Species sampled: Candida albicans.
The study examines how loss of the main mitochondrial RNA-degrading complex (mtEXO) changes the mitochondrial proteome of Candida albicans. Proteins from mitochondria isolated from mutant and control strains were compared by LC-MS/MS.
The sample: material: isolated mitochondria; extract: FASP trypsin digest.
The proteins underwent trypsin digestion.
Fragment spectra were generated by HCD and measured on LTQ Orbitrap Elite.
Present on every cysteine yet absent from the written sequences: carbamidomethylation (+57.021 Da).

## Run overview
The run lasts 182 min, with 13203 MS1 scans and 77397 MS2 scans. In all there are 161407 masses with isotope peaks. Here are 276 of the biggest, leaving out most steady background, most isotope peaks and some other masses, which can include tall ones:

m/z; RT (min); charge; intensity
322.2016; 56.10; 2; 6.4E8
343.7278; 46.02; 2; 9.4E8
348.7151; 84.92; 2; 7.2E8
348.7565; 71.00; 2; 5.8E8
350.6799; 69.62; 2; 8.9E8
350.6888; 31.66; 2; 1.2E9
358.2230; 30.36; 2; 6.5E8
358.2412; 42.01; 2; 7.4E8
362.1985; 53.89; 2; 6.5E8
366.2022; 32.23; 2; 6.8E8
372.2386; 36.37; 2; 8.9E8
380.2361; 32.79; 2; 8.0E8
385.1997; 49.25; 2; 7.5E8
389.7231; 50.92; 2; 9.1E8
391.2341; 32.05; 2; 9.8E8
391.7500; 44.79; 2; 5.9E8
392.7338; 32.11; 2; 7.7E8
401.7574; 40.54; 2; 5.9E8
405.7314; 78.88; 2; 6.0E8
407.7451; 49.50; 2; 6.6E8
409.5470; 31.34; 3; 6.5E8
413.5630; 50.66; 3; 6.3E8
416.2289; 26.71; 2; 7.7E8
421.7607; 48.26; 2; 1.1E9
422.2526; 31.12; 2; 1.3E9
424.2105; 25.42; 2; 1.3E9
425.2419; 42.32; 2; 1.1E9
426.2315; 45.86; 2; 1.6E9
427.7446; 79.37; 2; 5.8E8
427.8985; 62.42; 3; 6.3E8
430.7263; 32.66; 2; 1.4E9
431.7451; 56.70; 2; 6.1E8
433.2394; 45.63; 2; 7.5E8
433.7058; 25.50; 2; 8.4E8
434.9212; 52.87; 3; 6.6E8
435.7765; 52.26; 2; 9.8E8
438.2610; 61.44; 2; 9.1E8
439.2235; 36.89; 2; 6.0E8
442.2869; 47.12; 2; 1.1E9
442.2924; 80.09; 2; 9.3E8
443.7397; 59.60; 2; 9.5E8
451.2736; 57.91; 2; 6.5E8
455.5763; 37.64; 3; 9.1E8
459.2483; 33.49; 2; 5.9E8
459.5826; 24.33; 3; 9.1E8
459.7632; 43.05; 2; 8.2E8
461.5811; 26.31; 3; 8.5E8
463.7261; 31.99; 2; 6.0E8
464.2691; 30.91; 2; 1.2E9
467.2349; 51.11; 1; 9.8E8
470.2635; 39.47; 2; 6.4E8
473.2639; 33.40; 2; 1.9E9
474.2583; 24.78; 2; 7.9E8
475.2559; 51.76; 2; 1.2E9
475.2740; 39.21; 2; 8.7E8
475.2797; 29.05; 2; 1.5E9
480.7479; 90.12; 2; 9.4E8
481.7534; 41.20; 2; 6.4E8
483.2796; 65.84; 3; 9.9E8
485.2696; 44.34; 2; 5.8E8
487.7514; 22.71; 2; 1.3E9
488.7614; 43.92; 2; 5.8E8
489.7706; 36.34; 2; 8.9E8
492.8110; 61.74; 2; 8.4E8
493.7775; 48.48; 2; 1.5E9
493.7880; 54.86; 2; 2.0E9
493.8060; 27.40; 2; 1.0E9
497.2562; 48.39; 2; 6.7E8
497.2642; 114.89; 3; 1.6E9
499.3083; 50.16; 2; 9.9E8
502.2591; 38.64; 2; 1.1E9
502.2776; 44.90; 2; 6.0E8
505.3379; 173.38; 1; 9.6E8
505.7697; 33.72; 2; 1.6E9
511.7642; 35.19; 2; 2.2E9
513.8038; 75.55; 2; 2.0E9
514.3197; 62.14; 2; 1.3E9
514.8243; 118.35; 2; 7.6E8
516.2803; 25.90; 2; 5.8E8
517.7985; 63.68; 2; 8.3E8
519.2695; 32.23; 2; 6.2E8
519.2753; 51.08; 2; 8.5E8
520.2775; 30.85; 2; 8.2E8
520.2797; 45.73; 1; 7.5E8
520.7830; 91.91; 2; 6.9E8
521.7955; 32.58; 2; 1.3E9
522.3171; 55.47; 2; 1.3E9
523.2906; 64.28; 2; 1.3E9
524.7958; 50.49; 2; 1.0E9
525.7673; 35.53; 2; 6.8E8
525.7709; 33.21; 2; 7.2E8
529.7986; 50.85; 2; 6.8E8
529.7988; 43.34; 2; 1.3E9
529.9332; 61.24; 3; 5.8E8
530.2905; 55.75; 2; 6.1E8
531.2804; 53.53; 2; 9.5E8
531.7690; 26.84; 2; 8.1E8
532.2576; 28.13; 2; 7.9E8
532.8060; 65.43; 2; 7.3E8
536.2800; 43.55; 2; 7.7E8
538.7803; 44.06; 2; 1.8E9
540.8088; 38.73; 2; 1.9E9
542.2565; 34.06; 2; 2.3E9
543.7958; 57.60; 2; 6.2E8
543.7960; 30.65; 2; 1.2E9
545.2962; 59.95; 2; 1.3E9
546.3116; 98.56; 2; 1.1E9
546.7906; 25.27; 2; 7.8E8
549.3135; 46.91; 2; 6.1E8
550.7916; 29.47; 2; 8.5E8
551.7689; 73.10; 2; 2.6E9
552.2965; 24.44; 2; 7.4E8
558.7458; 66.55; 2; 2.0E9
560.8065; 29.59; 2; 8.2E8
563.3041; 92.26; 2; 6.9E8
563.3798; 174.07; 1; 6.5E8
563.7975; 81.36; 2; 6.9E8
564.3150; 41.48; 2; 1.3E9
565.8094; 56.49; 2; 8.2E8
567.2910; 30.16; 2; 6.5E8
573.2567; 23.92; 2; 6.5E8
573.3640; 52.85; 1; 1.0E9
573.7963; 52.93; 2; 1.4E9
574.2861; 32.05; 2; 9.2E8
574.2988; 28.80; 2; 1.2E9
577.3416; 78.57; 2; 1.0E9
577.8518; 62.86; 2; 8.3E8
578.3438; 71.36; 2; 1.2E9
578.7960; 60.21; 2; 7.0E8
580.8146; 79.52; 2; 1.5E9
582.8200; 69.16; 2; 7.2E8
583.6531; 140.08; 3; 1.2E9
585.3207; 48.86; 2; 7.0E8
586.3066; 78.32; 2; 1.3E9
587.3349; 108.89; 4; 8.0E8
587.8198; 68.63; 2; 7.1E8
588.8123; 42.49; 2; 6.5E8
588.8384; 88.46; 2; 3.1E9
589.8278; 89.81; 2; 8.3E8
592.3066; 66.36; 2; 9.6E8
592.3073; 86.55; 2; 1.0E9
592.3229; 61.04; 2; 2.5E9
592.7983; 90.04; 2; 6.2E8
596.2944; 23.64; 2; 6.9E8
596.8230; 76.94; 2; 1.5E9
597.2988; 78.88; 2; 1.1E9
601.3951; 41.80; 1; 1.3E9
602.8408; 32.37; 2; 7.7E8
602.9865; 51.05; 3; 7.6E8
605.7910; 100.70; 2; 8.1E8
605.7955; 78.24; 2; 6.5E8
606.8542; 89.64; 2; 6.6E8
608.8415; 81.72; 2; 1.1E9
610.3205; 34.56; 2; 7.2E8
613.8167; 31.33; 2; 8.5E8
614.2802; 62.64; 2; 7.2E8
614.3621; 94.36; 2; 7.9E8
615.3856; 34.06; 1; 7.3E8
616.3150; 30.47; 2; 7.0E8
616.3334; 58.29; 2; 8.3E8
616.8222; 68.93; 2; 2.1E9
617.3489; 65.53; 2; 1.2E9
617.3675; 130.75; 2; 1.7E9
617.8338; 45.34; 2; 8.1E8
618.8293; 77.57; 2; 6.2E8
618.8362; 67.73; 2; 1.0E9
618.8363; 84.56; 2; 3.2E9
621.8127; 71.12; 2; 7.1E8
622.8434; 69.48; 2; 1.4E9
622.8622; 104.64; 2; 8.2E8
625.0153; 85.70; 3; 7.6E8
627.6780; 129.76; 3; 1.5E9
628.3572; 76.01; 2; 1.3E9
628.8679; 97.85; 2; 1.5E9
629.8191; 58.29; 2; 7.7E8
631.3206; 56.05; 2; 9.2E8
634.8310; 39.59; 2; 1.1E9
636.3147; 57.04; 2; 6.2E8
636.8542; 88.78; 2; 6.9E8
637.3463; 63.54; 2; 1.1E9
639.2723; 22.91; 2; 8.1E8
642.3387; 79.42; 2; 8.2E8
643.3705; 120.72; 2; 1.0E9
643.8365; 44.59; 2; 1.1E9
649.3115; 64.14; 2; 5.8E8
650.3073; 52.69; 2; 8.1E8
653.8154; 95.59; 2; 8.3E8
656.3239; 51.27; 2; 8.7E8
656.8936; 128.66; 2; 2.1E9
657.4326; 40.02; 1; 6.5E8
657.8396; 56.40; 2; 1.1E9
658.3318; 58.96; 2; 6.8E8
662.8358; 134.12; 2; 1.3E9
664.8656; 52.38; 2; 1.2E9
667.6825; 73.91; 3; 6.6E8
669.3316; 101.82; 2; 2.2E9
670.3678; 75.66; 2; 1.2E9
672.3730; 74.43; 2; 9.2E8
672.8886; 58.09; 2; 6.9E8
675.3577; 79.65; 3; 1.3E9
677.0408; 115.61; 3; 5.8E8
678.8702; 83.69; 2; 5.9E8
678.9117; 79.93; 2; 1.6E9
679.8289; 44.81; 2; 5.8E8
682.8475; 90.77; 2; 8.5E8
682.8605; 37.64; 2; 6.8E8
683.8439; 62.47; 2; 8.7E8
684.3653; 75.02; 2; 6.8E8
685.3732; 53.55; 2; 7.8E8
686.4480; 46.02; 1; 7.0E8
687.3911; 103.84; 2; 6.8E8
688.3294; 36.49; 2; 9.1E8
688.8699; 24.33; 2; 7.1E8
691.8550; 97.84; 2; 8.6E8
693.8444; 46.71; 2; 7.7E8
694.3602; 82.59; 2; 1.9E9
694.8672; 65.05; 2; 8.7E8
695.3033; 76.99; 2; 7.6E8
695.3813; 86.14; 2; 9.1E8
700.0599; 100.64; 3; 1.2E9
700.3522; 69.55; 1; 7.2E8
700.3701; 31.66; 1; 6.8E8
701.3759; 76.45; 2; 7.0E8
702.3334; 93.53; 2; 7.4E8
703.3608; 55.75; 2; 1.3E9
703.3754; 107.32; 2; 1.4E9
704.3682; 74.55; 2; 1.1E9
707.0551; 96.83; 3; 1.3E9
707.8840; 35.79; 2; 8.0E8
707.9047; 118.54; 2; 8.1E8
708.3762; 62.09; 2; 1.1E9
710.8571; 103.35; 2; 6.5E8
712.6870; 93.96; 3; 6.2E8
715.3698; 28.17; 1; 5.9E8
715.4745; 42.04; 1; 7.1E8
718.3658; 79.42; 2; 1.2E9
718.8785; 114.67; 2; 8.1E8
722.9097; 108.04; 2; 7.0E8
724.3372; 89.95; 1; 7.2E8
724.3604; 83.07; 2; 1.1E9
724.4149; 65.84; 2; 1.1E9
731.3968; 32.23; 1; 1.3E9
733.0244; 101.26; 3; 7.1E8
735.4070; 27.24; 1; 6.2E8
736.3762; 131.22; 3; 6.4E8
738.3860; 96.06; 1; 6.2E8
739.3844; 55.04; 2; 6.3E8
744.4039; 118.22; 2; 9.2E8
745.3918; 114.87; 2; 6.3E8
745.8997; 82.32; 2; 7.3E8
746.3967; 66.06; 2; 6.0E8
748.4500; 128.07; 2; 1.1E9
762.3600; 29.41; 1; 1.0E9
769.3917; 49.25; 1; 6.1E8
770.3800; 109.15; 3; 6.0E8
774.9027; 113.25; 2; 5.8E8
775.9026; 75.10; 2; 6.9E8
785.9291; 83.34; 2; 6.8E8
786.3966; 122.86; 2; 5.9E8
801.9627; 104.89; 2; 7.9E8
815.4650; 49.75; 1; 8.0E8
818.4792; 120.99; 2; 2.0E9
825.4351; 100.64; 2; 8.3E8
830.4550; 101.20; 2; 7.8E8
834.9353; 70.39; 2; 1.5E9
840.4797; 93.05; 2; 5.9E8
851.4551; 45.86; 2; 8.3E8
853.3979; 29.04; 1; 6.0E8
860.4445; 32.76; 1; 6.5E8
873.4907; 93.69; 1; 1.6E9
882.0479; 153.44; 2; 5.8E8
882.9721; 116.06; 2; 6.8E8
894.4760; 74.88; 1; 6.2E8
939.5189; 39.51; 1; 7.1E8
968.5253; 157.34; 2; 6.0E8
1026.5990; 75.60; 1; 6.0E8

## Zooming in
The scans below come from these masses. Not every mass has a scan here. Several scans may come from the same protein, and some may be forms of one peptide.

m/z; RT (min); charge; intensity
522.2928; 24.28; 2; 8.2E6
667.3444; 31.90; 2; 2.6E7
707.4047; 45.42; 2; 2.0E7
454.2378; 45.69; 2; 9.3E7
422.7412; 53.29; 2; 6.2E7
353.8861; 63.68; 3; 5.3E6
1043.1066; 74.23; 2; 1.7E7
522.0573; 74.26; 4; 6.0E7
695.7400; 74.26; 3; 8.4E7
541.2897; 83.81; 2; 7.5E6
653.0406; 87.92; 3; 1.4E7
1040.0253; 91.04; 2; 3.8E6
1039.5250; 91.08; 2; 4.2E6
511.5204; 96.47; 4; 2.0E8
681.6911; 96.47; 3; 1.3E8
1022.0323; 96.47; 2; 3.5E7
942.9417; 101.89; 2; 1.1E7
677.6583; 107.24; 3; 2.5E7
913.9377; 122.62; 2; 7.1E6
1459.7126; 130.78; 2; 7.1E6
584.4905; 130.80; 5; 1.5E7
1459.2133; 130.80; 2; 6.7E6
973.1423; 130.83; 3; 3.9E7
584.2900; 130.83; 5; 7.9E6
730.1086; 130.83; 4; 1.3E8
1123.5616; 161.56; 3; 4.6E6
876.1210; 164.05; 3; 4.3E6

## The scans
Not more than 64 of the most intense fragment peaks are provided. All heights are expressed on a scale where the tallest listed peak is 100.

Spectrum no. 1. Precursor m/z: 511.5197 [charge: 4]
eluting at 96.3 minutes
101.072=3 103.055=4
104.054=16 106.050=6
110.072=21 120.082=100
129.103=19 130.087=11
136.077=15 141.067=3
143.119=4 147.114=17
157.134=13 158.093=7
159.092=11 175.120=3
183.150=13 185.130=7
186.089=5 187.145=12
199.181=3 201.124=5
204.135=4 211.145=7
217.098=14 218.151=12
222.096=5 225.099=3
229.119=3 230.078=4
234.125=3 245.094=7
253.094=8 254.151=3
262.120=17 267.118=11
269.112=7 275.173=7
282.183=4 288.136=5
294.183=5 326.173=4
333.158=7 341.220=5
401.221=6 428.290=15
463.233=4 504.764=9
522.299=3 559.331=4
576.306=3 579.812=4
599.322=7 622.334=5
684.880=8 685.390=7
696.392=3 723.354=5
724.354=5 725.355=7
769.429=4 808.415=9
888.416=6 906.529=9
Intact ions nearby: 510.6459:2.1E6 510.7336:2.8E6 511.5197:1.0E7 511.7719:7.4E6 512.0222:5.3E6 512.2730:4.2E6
Possible sequences:
1. FNALDNPIDHPLHMPIAK (confidence 99%)
From: Mitochondrial 54S ribosomal protein MRPL1 (CAALFM_C500030WA, A0A1D8PMT8)
What each peak is: 104.054 Imm-M, 110.072 Imm-H, 120.082 Imm-F, 129.103 y(1)-H2O, 130.087 y(1)-NH3, 147.114 y(1), 157.134 AL-CO internal, 158.093 NA-CO internal, 183.150 PI-CO internal, 185.130 AL internal, 186.089 NA internal, 201.124 y(2)-NH3, 211.145 PI internal, 218.151 y(2), 225.099 DH-CO internal, 229.119 LD internal, 230.078 DN internal, 234.125 a(2), 245.094 b(2)-NH3, 253.094 DH internal, 262.120 b(2), 282.183 PIA internal, 326.173 PID internal, 333.158 b(3), 428.290 y(4), 463.233 PIDH internal, 522.299 y(9)^2+, 559.331 y(5), 579.812 y(10)^2+, 684.880 y(12)^2+, 696.392 y(6), 906.529 y(8)

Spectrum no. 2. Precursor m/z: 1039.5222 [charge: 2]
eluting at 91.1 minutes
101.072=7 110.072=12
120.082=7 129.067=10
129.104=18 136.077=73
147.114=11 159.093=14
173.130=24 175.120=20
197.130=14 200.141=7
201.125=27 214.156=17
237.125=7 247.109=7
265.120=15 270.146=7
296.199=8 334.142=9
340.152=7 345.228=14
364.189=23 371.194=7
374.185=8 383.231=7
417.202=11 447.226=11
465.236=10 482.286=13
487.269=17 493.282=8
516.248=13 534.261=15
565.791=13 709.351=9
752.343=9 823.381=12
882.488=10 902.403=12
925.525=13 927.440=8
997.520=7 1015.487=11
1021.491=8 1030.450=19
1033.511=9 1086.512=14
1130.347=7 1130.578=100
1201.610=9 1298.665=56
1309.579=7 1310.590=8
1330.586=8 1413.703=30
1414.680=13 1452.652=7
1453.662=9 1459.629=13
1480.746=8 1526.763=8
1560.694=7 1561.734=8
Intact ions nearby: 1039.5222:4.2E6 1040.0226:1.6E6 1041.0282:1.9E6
Possible sequences:
1. SLYTSIDPAPPLATNDSTSK (confidence 99%)
From: Deoxyhypusine hydroxylase (LIA1, Q59Z14)
What each peak is: 129.104 y(1)-H2O, 136.077 Imm-Y, 147.114 y(1), 173.130 a(2), 201.125 b(2), 237.125 YT-CO internal, 247.109 YT-H2O internal, 265.120 YT internal, 364.189 b(3), 383.231 PLAT internal, 417.202 TSID internal, 447.226 b(4)-H2O, 465.236 b(4), 534.261 b(5)-H2O, 565.791 y(11)^2+, 752.343 y(7), 823.381 y(8), 1033.511 y(10), 1130.578 y(11), 1201.610 y(12), 1298.665 y(13), 1413.703 y(14), 1526.763 y(15)

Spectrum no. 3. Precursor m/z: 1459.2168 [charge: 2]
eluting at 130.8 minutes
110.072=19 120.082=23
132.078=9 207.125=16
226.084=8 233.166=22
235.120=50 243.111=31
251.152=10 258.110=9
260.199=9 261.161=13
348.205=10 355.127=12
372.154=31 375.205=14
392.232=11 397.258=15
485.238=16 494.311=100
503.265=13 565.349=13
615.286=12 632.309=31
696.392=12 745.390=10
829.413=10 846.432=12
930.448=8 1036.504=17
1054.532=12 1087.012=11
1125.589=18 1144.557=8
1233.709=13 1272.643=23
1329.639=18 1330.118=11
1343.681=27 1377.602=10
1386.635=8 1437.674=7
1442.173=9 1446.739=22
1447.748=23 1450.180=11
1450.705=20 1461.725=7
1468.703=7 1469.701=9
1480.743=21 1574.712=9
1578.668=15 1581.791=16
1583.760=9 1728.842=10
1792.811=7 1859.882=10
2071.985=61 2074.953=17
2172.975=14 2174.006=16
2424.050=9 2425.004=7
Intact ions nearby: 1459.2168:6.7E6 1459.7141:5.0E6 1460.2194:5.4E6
Possible sequences:
1. FINQELTPDMFTHAFATQEMAPHLK (confidence 99%)
From: Mitochondrial 54S ribosomal protein MRPL1 (CAALFM_C500030WA, A0A1D8PMT8)
What each peak is: 110.072 Imm-H, 120.082 Imm-F, 207.125 PH-CO internal, 233.166 a(2), 235.120 PH internal, 243.111 NQ internal, 251.152 HL internal, 258.110 QE internal, 260.199 y(2), 261.161 b(2), 348.205 PHL internal, 372.154 NQE internal, 375.205 b(3), 397.258 y(3), 485.238 INQE internal, 494.311 y(4), 503.265 b(4), 565.349 y(5), 615.286 b(5)-NH3, 632.309 b(5), 696.392 y(6), 745.390 b(6), 829.413 b(7)-NH3, 846.432 b(7), 930.448 y(16)^2+, 1036.504 y(18)^2+, 1054.532 y(9), 1087.012 y(19)^2+, 1125.589 y(10), 1272.643 y(11), 1343.681 y(12), 1437.674 b(12), 1450.180 prec-H2O^2+, 1450.705 prec-NH3^2+, 1480.743 y(13), 1574.712 b(13), 1581.791 y(14), 1728.842 y(15), 1792.811 b(15), 1859.882 y(16), 2071.985 y(18), 2074.953 b(18)-H2O

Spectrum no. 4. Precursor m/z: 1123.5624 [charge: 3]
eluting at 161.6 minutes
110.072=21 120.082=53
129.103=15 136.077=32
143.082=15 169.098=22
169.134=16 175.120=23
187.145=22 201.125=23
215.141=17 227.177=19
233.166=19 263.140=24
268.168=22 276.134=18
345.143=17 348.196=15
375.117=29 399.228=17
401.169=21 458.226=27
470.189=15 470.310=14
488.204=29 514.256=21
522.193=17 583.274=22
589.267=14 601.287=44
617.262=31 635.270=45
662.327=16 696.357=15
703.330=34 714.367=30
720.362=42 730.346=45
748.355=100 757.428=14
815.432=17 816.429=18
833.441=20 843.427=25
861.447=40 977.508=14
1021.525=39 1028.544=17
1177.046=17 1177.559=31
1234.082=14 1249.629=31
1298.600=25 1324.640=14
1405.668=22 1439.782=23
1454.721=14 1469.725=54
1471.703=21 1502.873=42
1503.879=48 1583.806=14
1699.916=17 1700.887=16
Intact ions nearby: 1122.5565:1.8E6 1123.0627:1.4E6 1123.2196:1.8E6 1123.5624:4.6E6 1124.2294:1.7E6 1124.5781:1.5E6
Possible sequences:
1. HEAAEALGSIATDECLPVLQSFLNDSEPVVR at M+1 (confidence 45%)
From: Deoxyhypusine hydroxylase (LIA1, Q59Z14), if the peptide is right
What each peak is: 110.072 Imm-H, 120.082 Imm-F, 175.120 y(1), 458.226 y(8)^2+, 470.310 y(4), 1028.544 y(9), 1699.916 y(15)

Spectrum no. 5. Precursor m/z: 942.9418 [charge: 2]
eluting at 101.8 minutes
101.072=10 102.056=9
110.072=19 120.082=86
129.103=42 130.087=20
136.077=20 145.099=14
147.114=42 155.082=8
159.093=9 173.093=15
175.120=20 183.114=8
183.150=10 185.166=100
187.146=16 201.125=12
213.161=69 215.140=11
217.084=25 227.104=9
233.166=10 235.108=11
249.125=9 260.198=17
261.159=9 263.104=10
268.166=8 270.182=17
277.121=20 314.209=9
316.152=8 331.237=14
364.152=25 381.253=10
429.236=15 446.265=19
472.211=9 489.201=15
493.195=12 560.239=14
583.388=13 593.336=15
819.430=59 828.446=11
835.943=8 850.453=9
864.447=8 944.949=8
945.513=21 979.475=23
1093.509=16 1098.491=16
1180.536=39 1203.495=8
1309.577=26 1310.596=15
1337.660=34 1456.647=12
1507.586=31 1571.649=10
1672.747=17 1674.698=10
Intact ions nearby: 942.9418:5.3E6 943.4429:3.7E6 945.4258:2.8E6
Possible sequences:
1. IVTDFESNCPEFDAIK (confidence 99%)
From: Cell wall protein RBT1 (RBT1, Q59TP1)
What each peak is: 102.056 Imm-E, 120.082 Imm-F, 129.103 y(1)-H2O, 130.087 y(1)-NH3, 147.114 y(1), 183.114 VT-H2O internal, 185.166 a(2), 201.125 VT internal, 213.161 b(2), 217.084 TD internal, 227.104 PE internal, 235.108 DF-CO internal, 249.125 FE-CO internal, 260.198 y(2), 263.104 DF internal, 277.121 FE internal, 314.209 b(3), 316.152 VTD internal, 331.237 y(3), 364.152 TDF internal, 429.236 b(4), 446.265 y(4), 489.201 PEFD internal, 493.195 TDFE internal, 560.239 PEFDA internal, 593.336 y(5), 819.430 y(7), 979.475 y(8), 1093.509 y(9), 1180.536 y(10), 1309.577 y(11), 1456.647 y(12), 1672.747 y(14)

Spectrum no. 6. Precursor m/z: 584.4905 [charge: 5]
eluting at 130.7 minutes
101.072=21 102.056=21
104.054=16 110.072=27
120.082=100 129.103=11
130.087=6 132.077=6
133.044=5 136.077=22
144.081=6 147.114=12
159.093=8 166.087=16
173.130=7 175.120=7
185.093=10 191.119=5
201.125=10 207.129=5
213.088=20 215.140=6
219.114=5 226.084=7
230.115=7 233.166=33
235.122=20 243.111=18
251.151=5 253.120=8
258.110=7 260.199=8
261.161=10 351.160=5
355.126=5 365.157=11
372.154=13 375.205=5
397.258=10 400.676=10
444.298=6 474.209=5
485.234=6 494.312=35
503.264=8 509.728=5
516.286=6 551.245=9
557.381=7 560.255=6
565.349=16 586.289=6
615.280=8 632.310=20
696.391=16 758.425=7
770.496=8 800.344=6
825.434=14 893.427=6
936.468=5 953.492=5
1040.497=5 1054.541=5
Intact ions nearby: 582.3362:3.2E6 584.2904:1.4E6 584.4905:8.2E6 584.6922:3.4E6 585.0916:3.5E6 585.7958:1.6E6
Possible sequences:
1. FINQELTPDMFTHAFATQEMAPHLK at M+1 (confidence 99%)
From: Mitochondrial 54S ribosomal protein MRPL1 (CAALFM_C500030WA, A0A1D8PMT8)
What each peak is: 101.072 Imm-Q, 102.056 Imm-E, 104.054 Imm-M, 110.072 Imm-H, 120.082 Imm-F, 129.103 y(1)-H2O, 130.087 y(1)-NH3, 147.114 y(1), 185.093 PD-CO internal, 191.119 AF-CO internal, 213.088 PD internal, 215.140 LT internal, 219.114 AF internal, 230.115 TQ internal, 233.166 a(2), 235.122 PH internal, 243.111 NQ internal, 251.151 HL internal, 258.110 QE internal, 260.199 y(2), 261.161 b(2), 372.154 NQE internal, 375.205 b(3), 397.258 y(3), 485.234 INQE internal, 494.312 y(4), 503.264 b(4), 565.349 y(5), 615.280 b(5)-NH3, 632.310 b(5), 696.391 y(6), 825.434 y(7), 936.468 y(8)-NH3, 953.492 y(8), 1054.541 y(9)

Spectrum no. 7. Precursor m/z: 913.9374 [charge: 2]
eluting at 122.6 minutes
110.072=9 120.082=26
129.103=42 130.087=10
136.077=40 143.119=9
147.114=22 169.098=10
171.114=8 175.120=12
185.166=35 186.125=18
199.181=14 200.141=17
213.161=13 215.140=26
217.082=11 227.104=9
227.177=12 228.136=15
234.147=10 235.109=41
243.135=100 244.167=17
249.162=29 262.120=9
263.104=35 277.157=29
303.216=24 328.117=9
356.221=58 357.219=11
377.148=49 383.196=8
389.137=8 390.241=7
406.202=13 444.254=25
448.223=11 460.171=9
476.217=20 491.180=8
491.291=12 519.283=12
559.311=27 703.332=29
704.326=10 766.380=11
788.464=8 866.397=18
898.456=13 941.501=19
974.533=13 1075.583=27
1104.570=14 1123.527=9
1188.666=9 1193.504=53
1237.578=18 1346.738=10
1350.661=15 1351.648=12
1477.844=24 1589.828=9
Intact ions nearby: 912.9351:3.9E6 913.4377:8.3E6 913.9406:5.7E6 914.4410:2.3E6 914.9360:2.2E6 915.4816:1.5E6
Possible sequences:
1. DFNVINDELNNDYLK at M+1 (confidence 99%)
From: Uncharacterized protein (CAALFM_C204100WA, A0A1D8PH25)
What each peak is: 120.082 Imm-F, 129.103 y(1)-H2O, 130.087 y(1)-NH3, 136.077 Imm-Y, 147.114 y(1), 235.109 a(2), 263.104 b(2), 377.148 b(3), 448.223 a(4), 476.217 b(4), 766.380 y(6), 1123.527 y(9), 1237.578 y(10), 1350.661 y(11)

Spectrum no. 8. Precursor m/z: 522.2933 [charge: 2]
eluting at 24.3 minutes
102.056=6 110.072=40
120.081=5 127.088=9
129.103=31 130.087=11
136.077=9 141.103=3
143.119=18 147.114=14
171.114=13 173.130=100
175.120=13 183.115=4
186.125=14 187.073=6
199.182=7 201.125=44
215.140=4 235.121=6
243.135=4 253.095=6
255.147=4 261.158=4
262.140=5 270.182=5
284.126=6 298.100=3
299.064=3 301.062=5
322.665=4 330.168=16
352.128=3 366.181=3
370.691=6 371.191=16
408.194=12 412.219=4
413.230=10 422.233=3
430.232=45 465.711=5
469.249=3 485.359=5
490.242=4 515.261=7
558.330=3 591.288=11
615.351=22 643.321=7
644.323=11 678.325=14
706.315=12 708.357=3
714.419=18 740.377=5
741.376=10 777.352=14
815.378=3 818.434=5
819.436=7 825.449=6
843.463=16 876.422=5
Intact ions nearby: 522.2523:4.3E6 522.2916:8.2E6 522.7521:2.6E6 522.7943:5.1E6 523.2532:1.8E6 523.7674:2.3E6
Possible sequences:
1. SLEVGKPADK (confidence 99%)
From: Mitochondrial 54S ribosomal protein MRPL1 (CAALFM_C500030WA, A0A1D8PMT8)
What each peak is: 102.056 Imm-E, 129.103 y(1)-H2O, 130.087 y(1)-NH3, 147.114 y(1), 173.130 a(2), 183.115 b(2)-H2O, 186.125 GK internal, 187.073 AD internal, 201.125 b(2), 215.140 LE-CO internal, 243.135 LE internal, 262.140 y(2), 284.126 PAD internal, 330.168 b(3), 412.219 y(4)-H2O, 413.230 y(8)-H2O^2+, 422.233 y(8)^2+, 430.232 y(4), 558.330 y(5), 615.351 y(6), 714.419 y(7), 825.449 y(8)-H2O, 843.463 y(8)

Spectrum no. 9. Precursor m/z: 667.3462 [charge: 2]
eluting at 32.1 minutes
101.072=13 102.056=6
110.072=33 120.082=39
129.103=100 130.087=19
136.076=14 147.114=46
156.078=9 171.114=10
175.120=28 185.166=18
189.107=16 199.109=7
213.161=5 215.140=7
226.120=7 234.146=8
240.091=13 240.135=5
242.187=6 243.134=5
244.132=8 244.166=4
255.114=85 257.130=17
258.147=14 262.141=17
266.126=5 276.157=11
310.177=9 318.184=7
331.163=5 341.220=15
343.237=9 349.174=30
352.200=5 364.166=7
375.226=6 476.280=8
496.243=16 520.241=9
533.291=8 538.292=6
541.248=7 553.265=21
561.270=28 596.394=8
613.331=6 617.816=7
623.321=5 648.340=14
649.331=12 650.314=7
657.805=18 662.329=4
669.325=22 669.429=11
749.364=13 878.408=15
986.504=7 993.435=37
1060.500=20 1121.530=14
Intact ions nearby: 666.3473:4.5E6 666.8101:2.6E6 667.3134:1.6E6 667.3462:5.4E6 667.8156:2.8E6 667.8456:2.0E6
Possible sequences:
1. VLKDESEAGMVR (confidence 99%)
From: Deoxyhypusine hydroxylase (LIA1, Q59Z14)
What each peak is: 102.056 Imm-E, 175.120 y(1), 185.166 a(2), 213.161 b(2), 533.291 y(5), 561.270 y(10)^2+, 617.816 y(11)^2+, 662.329 y(6), 749.364 y(7), 878.408 y(8), 993.435 y(9), 1060.500 b(10), 1121.530 y(10)

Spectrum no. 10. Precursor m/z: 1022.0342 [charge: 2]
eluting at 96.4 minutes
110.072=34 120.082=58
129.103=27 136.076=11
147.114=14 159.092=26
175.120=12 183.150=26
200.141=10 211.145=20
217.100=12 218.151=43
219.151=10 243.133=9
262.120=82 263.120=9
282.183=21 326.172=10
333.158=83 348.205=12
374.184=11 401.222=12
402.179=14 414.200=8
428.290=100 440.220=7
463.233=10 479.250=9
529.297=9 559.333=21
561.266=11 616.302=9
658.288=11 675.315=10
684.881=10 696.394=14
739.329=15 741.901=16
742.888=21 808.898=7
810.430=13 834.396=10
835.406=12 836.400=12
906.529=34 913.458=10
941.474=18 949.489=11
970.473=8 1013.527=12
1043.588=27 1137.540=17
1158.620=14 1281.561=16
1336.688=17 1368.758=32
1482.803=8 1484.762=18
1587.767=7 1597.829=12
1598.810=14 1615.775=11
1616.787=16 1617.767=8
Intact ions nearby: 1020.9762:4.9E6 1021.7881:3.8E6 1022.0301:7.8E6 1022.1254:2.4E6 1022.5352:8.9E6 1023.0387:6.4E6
The same neutral mass as scan 1, at another charge and at about the same time. The peaks in common include scan 1's b(3), y(1), y(2), y(4), y(5), y(6), y(8) and y(12)^2+.
Possible sequences:
1. FNALDNPIDHPLHMPIAK (confidence 99%)
From: Mitochondrial 54S ribosomal protein MRPL1 (CAALFM_C500030WA, A0A1D8PMT8)
What each peak is: 110.072 Imm-H, 120.082 Imm-F, 129.103 y(1)-H2O, 147.114 y(1), 183.150 PI-CO internal, 200.141 y(2)-H2O, 211.145 PI internal, 218.151 y(2), 262.120 b(2), 282.183 PIA internal, 326.172 PID internal, 333.158 b(3), 348.205 HPL internal, 414.200 NALD internal, 428.290 y(4), 440.220 LDNP internal, 463.233 PIDH internal, 479.250 PLHM internal, 559.333 y(5), 561.266 b(5), 658.288 b(6)-NH3, 675.315 b(6), 684.881 y(12)^2+, 696.394 y(6), 741.901 y(13)^2+, 906.529 y(8), 913.458 b(16)^2+, 1013.527 prec-NH3^2+, 1043.588 y(9), 1137.540 b(10), 1158.620 y(10), 1368.758 y(12), 1482.803 y(13), 1597.829 y(14), 1615.775 b(14), 1616.787 b(14) M+1

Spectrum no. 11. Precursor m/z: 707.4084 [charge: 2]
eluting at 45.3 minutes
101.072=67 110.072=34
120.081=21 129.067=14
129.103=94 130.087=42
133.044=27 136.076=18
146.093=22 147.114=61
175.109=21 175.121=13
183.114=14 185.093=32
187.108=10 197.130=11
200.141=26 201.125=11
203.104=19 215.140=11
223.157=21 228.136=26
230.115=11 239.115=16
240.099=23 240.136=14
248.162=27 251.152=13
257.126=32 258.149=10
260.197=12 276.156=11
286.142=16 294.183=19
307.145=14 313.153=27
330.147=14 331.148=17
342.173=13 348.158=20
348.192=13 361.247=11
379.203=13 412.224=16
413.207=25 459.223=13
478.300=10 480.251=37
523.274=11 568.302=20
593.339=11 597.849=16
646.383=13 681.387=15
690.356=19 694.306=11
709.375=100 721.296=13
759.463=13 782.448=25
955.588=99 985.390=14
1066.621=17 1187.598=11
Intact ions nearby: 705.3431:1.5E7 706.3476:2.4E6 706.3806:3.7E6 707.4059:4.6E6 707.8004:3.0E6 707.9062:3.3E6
Possible sequences:
1. TTQQPVIEELKK (confidence 80%)
From: Mitochondrial 54S ribosomal protein MRPL1 (CAALFM_C500030WA, A0A1D8PMT8), if the peptide is right
What each peak is: 101.072 Imm-Q, 129.103 y(1)-H2O, 130.087 y(1)-NH3, 147.114 y(1), 175.109 a(2), 185.093 b(2)-H2O, 203.104 b(2), 313.153 b(3)-H2O, 459.223 b(4), 478.300 y(8)^2+, 568.302 PVIEE internal, 597.849 y(10)-NH3^2+, 646.383 y(5), 681.387 PVIEEL internal, 759.463 y(6), 955.588 y(8), 1066.621 y(9)-NH3

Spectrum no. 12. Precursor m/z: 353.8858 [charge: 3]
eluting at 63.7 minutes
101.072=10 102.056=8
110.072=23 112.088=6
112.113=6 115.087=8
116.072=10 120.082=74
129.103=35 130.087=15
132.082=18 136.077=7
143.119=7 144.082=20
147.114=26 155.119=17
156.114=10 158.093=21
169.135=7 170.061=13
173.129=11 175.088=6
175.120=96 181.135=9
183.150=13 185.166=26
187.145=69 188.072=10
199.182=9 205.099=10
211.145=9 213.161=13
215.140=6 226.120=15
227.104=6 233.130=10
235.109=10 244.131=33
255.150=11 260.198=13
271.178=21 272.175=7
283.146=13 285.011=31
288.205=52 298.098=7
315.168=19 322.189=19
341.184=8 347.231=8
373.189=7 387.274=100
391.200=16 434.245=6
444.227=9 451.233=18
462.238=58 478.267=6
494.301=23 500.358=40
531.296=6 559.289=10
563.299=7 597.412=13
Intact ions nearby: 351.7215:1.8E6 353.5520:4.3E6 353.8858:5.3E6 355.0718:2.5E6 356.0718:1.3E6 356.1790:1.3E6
Possible sequences:
1. KDFAPLVIR at M+1 (confidence 99%)
From: Uncharacterized protein (CAALFM_C204100WA, A0A1D8PH25)
What each peak is: 112.088 Imm-R-NH3, 120.082 Imm-F, 158.093 y(1)-NH3, 175.120 y(1), 183.150 PL-CO internal, 185.166 LV-CO internal, 211.145 PL internal, 213.161 LV internal, 226.120 b(2)-H2O, 227.104 b(2)-NH3, 244.131 b(2), 271.178 y(2)-NH3, 288.205 y(2), 373.189 b(3)-H2O, 387.274 y(3), 391.200 b(3), 434.245 a(4), 444.227 b(4)-H2O, 462.238 b(4), 500.358 y(4), 531.296 a(5), 559.289 b(5), 597.412 y(5)

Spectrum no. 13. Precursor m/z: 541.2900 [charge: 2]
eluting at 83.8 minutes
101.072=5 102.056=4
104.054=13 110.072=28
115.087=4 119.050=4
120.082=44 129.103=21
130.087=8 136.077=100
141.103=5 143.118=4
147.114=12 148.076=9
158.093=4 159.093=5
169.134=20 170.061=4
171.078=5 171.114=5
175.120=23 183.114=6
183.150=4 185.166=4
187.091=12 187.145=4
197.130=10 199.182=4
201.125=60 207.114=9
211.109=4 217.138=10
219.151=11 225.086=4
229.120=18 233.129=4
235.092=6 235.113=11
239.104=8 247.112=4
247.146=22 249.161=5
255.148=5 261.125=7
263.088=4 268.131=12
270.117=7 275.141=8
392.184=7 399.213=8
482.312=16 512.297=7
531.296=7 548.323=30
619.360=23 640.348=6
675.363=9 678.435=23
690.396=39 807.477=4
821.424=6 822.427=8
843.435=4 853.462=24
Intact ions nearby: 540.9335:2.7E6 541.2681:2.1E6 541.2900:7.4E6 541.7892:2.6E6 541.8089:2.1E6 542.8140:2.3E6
Possible sequences:
1. DLYAAPYLR (confidence 99%)
From: Deoxyhypusine hydroxylase (LIA1, Q59Z14)
What each peak is: 136.077 Imm-Y, 158.093 y(1)-NH3, 175.120 y(1), 201.125 a(2), 211.109 b(2)-H2O, 229.120 b(2), 233.129 PY-CO internal, 261.125 PY internal, 392.184 b(3), 531.296 y(4)-NH3, 548.323 y(4), 619.360 y(5), 690.396 y(6), 853.462 y(7)

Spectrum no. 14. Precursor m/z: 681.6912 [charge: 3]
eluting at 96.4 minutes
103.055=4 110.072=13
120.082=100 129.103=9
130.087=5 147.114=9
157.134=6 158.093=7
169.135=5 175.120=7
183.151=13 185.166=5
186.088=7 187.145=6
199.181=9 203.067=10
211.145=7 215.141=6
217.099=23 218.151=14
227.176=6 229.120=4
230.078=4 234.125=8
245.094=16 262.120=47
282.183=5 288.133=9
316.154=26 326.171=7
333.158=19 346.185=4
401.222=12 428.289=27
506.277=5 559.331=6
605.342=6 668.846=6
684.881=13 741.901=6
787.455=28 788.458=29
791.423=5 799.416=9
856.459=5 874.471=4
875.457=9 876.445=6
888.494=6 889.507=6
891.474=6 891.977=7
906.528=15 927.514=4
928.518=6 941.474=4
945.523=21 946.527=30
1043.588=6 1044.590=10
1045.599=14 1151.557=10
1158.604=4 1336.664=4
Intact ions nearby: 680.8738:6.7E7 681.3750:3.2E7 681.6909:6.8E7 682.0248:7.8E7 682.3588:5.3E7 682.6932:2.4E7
Same neutral mass as scan 1, in a different charge state and at about the same time. The peaks in common include that scan's b(2), b(3), y(1), y(2), y(4), y(5), y(8) and y(12)^2+.
Possible sequences:
1. FNALDNPIDHPLHMPIAK (confidence 99%)
From: Mitochondrial 54S ribosomal protein MRPL1 (CAALFM_C500030WA, A0A1D8PMT8)
What each peak is: 110.072 Imm-H, 120.082 Imm-F, 129.103 y(1)-H2O, 130.087 y(1)-NH3, 147.114 y(1), 158.093 NA-CO internal, 183.151 PI-CO internal, 186.088 NA internal, 211.145 PI internal, 218.151 y(2), 229.120 LD internal, 230.078 DN internal, 234.125 a(2), 245.094 b(2)-NH3, 262.120 b(2), 282.183 PIA internal, 326.171 PID internal, 333.158 b(3), 428.289 y(4), 559.331 y(5), 684.881 y(12)^2+, 741.901 y(13)^2+, 799.416 y(14)^2+, 889.507 y(8)-NH3, 891.474 y(16)^2+, 891.977 y(16)^2+ M+1, 906.528 y(8), 1043.588 y(9)
Looks chimeric with: SDIVGTPVATMLR (2+, m/z 680.37): 175.120 y(1), 203.067 b(2), 316.154 b(3), 787.455 y(7), 945.523 y(9), 1044.590 y(10)

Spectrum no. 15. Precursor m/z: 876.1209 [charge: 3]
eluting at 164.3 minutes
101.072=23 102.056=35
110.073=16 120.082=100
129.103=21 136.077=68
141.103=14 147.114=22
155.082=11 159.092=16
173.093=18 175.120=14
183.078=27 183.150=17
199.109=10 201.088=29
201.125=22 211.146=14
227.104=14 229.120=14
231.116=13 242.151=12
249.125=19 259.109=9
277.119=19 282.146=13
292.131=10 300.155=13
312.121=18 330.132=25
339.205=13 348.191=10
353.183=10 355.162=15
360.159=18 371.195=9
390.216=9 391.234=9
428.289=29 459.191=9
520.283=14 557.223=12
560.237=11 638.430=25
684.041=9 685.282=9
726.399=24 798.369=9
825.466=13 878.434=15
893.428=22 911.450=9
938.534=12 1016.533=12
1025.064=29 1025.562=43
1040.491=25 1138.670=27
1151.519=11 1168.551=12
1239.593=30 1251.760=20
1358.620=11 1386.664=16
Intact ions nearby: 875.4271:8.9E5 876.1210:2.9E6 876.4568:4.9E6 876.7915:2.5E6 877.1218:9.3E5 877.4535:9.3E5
Possible sequences:
1. EAEFTPEQSDQIISLLVHQLNSK (confidence 90%)
From: Uncharacterized protein (CAALFM_C204100WA, A0A1D8PH25)
What each peak is: 101.072 Imm-Q, 102.056 a(1), 110.073 Imm-H, 120.082 Imm-F, 129.103 y(1)-H2O, 147.114 y(1), 173.093 a(2), 183.078 b(2)-H2O, 201.088 b(2), 312.121 b(3)-H2O, 330.132 b(3), 348.191 y(3), 355.162 PEQ internal, 459.191 b(4)-H2O, 557.223 PEQSD internal, 560.237 b(5)-H2O, 685.282 PEQSDQ internal, 726.399 y(6), 825.466 y(7), 1016.533 y(18)-NH3^2+, 1025.064 y(18)^2+, 1025.562 y(18)^2+ M+1, 1138.670 y(10), 1251.760 y(11)

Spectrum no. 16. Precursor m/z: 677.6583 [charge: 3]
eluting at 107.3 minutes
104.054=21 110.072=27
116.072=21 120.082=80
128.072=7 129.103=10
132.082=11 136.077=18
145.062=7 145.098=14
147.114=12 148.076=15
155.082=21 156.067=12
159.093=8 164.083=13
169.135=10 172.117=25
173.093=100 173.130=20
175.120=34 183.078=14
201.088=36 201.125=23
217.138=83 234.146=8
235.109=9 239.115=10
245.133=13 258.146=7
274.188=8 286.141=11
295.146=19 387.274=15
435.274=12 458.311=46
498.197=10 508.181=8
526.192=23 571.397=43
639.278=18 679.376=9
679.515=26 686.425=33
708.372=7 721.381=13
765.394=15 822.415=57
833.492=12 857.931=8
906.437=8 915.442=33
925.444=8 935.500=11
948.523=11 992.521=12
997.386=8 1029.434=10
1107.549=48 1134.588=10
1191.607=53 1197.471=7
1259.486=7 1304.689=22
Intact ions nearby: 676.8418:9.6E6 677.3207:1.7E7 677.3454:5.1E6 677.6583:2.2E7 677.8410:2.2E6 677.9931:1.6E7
Possible sequences: unknown

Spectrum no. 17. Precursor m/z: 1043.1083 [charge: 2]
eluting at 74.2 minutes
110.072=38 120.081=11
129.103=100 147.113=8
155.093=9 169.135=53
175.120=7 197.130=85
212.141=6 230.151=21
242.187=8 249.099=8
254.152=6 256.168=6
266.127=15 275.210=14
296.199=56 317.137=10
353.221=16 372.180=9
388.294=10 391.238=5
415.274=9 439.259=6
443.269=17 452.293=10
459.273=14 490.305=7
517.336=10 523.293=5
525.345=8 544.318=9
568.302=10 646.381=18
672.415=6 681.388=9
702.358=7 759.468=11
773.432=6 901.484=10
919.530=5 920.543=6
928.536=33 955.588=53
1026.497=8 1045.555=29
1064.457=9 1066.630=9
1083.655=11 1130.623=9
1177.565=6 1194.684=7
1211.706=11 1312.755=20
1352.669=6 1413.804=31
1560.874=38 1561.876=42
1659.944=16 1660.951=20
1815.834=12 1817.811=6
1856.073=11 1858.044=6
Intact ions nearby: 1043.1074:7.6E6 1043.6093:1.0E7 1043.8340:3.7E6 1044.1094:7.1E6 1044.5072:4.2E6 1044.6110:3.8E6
Possible sequences:
1. TKPVVFTTQQPVIEELKK (confidence 99%)
From: Mitochondrial 54S ribosomal protein MRPL1 (CAALFM_C500030WA, A0A1D8PMT8)
What each peak is: 120.081 Imm-F, 129.103 y(1)-H2O, 147.113 y(1), 212.141 b(2)-H2O, 230.151 b(2), 275.210 y(2), 296.199 PVV internal, 372.180 IEE internal, 388.294 y(3), 439.259 PVIE internal, 443.269 PVVF internal, 517.336 y(4), 525.345 b(5), 544.318 PVVFT internal, 568.302 PVIEE internal, 646.381 y(5), 672.415 b(6), 681.388 PVIEEL internal, 759.468 y(6), 919.530 y(16)-H2O^2+, 928.536 y(16)^2+, 955.588 y(8), 1066.630 y(9)-NH3, 1083.655 y(9), 1130.623 b(10), 1194.684 y(10)-NH3, 1211.706 y(10), 1312.755 y(11), 1413.804 y(12), 1560.874 y(13), 1561.876 y(13) M+1, 1659.944 y(14), 1660.951 y(14) M+1, 1856.073 y(16)

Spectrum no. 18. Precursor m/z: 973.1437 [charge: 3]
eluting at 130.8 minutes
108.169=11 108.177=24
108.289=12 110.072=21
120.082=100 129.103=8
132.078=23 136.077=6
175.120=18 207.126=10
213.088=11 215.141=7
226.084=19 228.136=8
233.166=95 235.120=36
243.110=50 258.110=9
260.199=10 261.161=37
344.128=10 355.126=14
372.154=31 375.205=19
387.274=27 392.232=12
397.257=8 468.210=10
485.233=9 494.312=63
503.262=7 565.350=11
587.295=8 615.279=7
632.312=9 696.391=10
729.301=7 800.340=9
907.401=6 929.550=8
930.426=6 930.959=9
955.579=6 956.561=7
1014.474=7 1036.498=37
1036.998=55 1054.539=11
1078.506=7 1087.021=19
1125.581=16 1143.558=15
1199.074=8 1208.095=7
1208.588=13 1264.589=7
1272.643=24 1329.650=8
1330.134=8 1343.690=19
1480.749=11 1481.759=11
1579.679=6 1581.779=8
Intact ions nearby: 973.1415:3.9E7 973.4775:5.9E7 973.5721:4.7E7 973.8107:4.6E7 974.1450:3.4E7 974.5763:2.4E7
The same neutral mass as scan 3, at another charge and at about the same time. Recurring here: scan 3's y(6), y(9), y(10), y(11), y(12), y(13), y(18)^2+ and y(19)^2+.
Possible sequences:
1. FINQELTPDMFTHAFATQEMAPHLK (confidence 99%)
From: Mitochondrial 54S ribosomal protein MRPL1 (CAALFM_C500030WA, A0A1D8PMT8)
What each peak is: 110.072 Imm-H, 120.082 Imm-F, 129.103 y(1)-H2O, 207.126 PH-CO internal, 213.088 PD internal, 215.141 LT internal, 228.136 IN internal, 233.166 a(2), 235.120 PH internal, 243.110 NQ internal, 258.110 QE internal, 260.199 y(2), 261.161 b(2), 344.128 PDM internal, 372.154 NQE internal, 375.205 b(3), 397.257 y(3), 494.312 y(4), 503.262 b(4), 565.350 y(5), 615.279 b(5)-NH3, 632.312 b(5), 696.391 y(6), 1036.498 y(18)^2+, 1036.998 y(18)^2+ M+1, 1054.539 y(9), 1078.506 y(19)-NH3^2+, 1087.021 y(19)^2+, 1125.581 y(10), 1143.558 y(20)^2+, 1199.074 y(21)-H2O^2+, 1208.095 y(21)^2+, 1208.588 y(21)^2+ M+1, 1272.643 y(11), 1343.690 y(12), 1480.749 y(13), 1481.759 y(13) M+1

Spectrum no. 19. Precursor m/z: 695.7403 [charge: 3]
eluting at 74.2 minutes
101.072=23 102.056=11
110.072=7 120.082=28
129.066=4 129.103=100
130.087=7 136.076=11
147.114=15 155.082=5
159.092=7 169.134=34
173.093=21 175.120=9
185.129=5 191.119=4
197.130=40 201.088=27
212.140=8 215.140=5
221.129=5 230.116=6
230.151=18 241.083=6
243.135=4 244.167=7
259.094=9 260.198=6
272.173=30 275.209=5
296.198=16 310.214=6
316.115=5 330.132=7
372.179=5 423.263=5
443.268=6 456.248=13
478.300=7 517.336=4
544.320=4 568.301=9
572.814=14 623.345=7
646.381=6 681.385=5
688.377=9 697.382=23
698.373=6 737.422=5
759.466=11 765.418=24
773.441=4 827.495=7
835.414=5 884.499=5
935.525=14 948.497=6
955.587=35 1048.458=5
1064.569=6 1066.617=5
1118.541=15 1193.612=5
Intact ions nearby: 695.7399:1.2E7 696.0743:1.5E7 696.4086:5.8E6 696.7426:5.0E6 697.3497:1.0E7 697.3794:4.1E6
The same neutral mass as scan 17, in a different charge state and at about the same time. Recurring here: scan 17's b(2), y(1), y(2), y(4), y(5), y(6) and y(8).
Possible sequences:
1. TKPVVFTTQQPVIEELKK (confidence 90%)
From: Mitochondrial 54S ribosomal protein MRPL1 (CAALFM_C500030WA, A0A1D8PMT8)
What each peak is: 101.072 Imm-Q, 102.056 Imm-E, 120.082 Imm-F, 129.103 y(1)-H2O, 130.087 y(1)-NH3, 147.114 y(1), 212.140 b(2)-H2O, 230.151 b(2), 275.209 y(2), 478.300 y(8)^2+, 517.336 y(4), 646.381 y(5), 759.466 y(6), 955.587 y(8), 1066.617 y(9)-NH3

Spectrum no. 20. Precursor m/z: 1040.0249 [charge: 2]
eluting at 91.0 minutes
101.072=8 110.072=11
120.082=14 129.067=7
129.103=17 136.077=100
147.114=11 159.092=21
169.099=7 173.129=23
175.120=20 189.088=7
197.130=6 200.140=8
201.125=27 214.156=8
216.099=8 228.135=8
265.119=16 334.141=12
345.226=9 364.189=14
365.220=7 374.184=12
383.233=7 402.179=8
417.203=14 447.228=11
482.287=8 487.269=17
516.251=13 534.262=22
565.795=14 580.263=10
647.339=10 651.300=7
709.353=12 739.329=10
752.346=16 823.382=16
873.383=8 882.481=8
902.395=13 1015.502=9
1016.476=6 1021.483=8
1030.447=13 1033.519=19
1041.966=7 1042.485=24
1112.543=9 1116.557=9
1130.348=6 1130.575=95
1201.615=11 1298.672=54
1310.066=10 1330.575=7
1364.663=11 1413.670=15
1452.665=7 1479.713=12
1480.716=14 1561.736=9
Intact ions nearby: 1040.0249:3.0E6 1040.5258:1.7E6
Possible sequences:
1. SLYTSIDPAPPLATNDSTSK at M+1 (confidence 99%)
From: Deoxyhypusine hydroxylase (LIA1, Q59Z14)
What each peak is: 129.103 y(1)-H2O, 136.077 Imm-Y, 147.114 y(1), 169.099 PA internal, 173.129 a(2), 189.088 TS internal, 201.125 b(2), 216.099 TN internal, 265.119 YT internal, 364.189 b(3), 383.233 PLAT internal, 417.203 TSID internal, 447.228 b(4)-H2O, 534.262 b(5)-H2O, 565.795 y(11)^2+, 647.339 b(6)-H2O, 651.300 y(6), 752.346 y(7), 823.382 y(8), 1015.502 y(10)-H2O, 1033.519 y(10), 1130.575 y(11), 1201.615 y(12), 1298.672 y(13)

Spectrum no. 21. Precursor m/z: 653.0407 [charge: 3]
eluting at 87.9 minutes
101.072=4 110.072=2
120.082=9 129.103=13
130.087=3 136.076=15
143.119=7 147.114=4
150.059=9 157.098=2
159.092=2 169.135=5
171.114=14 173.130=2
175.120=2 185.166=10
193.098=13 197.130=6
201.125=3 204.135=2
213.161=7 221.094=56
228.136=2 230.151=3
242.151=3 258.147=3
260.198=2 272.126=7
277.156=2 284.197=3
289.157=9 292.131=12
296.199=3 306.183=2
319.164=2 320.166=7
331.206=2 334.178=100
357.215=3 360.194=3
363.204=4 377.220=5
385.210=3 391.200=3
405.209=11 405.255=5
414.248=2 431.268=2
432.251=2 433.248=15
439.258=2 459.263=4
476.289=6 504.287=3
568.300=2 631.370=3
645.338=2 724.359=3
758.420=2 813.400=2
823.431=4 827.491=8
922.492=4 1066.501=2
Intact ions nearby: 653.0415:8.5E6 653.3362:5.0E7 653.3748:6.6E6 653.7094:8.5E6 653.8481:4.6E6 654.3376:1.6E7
Compared with scan 19, the neutral mass is about 128.10 Da lighter. Shared peaks include that scan's b(2) and y(1). Moved by the same mass, divided by the ion's charge: scan 19's y(6) to 631.370 (y(5) here), y(8) to 827.491 (y(7) here), y(8)^2+ to 414.248 (y(7)^2+ here).
Possible sequences:
1. TKPVVFTTQQPVIEELK (confidence 90%)
From: Mitochondrial 54S ribosomal protein MRPL1 (CAALFM_C500030WA, A0A1D8PMT8)
What each peak is: 101.072 Imm-Q, 120.082 Imm-F, 129.103 y(1)-H2O, 130.087 y(1)-NH3, 147.114 y(1), 230.151 b(2), 260.198 y(2), 414.248 y(7)^2+, 631.370 y(5), 827.491 y(7)

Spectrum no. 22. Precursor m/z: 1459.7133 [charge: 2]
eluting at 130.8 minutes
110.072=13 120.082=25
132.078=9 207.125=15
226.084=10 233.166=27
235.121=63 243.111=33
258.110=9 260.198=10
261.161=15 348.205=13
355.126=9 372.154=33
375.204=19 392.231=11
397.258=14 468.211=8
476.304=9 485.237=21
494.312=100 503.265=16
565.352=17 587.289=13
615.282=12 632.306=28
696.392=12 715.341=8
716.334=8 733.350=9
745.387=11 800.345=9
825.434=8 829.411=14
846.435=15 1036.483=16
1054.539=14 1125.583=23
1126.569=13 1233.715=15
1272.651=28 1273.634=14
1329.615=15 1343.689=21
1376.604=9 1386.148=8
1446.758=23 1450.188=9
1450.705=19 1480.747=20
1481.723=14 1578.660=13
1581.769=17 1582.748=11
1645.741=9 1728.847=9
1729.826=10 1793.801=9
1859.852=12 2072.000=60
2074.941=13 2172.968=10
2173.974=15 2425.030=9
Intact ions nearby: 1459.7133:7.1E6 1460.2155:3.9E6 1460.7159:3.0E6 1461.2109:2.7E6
Possible sequences:
1. FINQELTPDMFTHAFATQEMAPHLK at M+1 (confidence 99%)
From: Mitochondrial 54S ribosomal protein MRPL1 (CAALFM_C500030WA, A0A1D8PMT8)
What each peak is: 110.072 Imm-H, 120.082 Imm-F, 207.125 PH-CO internal, 233.166 a(2), 235.121 PH internal, 243.111 NQ internal, 258.110 QE internal, 260.198 y(2), 261.161 b(2), 348.205 PHL internal, 372.154 NQE internal, 375.204 b(3), 397.258 y(3), 476.304 y(4)-H2O, 485.237 INQE internal, 494.312 y(4), 503.265 b(4), 565.352 y(5), 615.282 b(5)-NH3, 632.306 b(5), 696.392 y(6), 745.387 b(6), 825.434 y(7), 829.411 b(7)-NH3, 846.435 b(7), 1036.483 y(18)^2+, 1054.539 y(9), 1125.583 y(10), 1272.651 y(11), 1329.615 b(23)^2+, 1343.689 y(12), 1386.148 b(24)^2+, 1450.188 prec-H2O^2+, 1450.705 prec-NH3^2+, 1480.747 y(13), 1581.769 y(14), 1645.741 b(14), 1728.847 y(15), 2072.000 y(18), 2074.941 b(18)-H2O

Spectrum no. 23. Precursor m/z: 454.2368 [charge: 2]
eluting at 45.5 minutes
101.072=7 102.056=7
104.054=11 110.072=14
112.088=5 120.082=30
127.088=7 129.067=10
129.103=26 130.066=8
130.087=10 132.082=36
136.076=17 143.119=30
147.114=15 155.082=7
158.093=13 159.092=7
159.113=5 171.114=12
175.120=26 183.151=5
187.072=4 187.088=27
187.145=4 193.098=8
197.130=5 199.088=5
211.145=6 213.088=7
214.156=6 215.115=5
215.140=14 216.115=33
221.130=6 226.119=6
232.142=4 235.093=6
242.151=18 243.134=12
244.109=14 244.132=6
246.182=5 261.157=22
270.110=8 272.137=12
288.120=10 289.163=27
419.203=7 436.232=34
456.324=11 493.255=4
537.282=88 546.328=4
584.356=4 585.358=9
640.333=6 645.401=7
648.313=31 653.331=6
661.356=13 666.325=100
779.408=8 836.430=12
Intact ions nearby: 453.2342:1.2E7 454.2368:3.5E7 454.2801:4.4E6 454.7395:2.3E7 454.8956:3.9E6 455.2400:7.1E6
Possible sequences:
1. AGIETFGGR (confidence 99%)
From: Mitochondrial 54S ribosomal protein MRPL1 (CAALFM_C500030WA, A0A1D8PMT8)
What each peak is: 101.072 a(2), 102.056 Imm-E, 112.088 Imm-R-NH3, 120.082 Imm-F, 129.067 b(2), 143.119 GI-CO internal, 158.093 y(1)-NH3, 171.114 GI internal, 175.120 y(1), 214.156 a(3), 215.115 y(2)-NH3, 215.140 IE-CO internal, 232.142 y(2), 242.151 b(3), 243.134 IE internal, 272.137 y(3)-NH3, 289.163 y(3), 419.203 y(4)-NH3, 436.232 y(4), 537.282 y(5), 648.313 y(6)-H2O, 666.325 y(6), 779.408 y(7), 836.430 y(8)

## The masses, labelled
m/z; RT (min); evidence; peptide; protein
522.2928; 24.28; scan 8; SLEVGKPADK; Mitochondrial 54S ribosomal protein MRPL1 (A0A1D8PMT8)
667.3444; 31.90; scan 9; VLKDESEAGMVR; LIA1
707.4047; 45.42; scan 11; TTQQPVIEELKK (uncertain); Mitochondrial 54S ribosomal protein MRPL1 (A0A1D8PMT8), if the peptide is right
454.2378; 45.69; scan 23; AGIETFGGR; Mitochondrial 54S ribosomal protein MRPL1 (A0A1D8PMT8)
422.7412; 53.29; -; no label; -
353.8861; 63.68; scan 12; KDFAPLVIR at M+1; Uncharacterized protein (A0A1D8PH25)
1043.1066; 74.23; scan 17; TKPVVFTTQQPVIEELKK; Mitochondrial 54S ribosomal protein MRPL1 (A0A1D8PMT8)
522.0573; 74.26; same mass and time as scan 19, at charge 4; TKPVVFTTQQPVIEELKK; Mitochondrial 54S ribosomal protein MRPL1 (A0A1D8PMT8)
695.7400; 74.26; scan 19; TKPVVFTTQQPVIEELKK; Mitochondrial 54S ribosomal protein MRPL1 (A0A1D8PMT8)
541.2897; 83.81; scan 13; DLYAAPYLR; LIA1
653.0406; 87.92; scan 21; TKPVVFTTQQPVIEELK; Mitochondrial 54S ribosomal protein MRPL1 (A0A1D8PMT8)
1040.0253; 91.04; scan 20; SLYTSIDPAPPLATNDSTSK at M+1; LIA1
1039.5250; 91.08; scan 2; SLYTSIDPAPPLATNDSTSK; LIA1
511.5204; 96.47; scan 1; FNALDNPIDHPLHMPIAK; Mitochondrial 54S ribosomal protein MRPL1 (A0A1D8PMT8)
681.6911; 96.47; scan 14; FNALDNPIDHPLHMPIAK; Mitochondrial 54S ribosomal protein MRPL1 (A0A1D8PMT8)
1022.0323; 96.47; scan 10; FNALDNPIDHPLHMPIAK; Mitochondrial 54S ribosomal protein MRPL1 (A0A1D8PMT8)
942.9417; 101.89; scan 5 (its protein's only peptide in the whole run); IVTDFESNCPEFDAIK; RBT1 (rests on one peptide)
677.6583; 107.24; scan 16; no label; -
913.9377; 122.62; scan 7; DFNVINDELNNDYLK at M+1; Uncharacterized protein (A0A1D8PH25)
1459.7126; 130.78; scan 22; FINQELTPDMFTHAFATQEMAPHLK at M+1; Mitochondrial 54S ribosomal protein MRPL1 (A0A1D8PMT8)
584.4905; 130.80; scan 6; FINQELTPDMFTHAFATQEMAPHLK at M+1; Mitochondrial 54S ribosomal protein MRPL1 (A0A1D8PMT8)
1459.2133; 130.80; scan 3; FINQELTPDMFTHAFATQEMAPHLK; Mitochondrial 54S ribosomal protein MRPL1 (A0A1D8PMT8)
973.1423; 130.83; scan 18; FINQELTPDMFTHAFATQEMAPHLK; Mitochondrial 54S ribosomal protein MRPL1 (A0A1D8PMT8)
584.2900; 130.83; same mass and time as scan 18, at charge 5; FINQELTPDMFTHAFATQEMAPHLK; Mitochondrial 54S ribosomal protein MRPL1 (A0A1D8PMT8)
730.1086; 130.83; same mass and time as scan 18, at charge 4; FINQELTPDMFTHAFATQEMAPHLK; Mitochondrial 54S ribosomal protein MRPL1 (A0A1D8PMT8)
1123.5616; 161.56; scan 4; HEAAEALGSIATDECLPVLQSFLNDSEPVVR at M+1 (only a guess); LIA1, if the peptide is right
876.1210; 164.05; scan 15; EAEFTPEQSDQIISLLVHQLNSK; Uncharacterized protein (A0A1D8PH25)

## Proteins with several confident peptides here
- Scans 1, 3, 6, 8, 10, 14, 17, 18, 19, 21, 22 and 23: 6 peptides of Mitochondrial 54S ribosomal protein MRPL1 (CAALFM_C500030WA, A0A1D8PMT8). These scans cover residues 48-65, 72-81, 113-139 and 145-169 of its 269 residues. Scan 11 may belong here too.
- Scans 2, 9, 13 and 20: 3 peptides of Deoxyhypusine hydroxylase (LIA1, Q59Z14). These scans cover residues 83-91, 162-181 and 252-263 of its 318 residues. Scan 4 may belong here too.
- Scans 7, 12 and 15: 3 peptides of Uncharacterized protein (CAALFM_C204100WA, A0A1D8PH25). These scans cover residues 176-198, 251-265 and 351-359 of its 378 residues.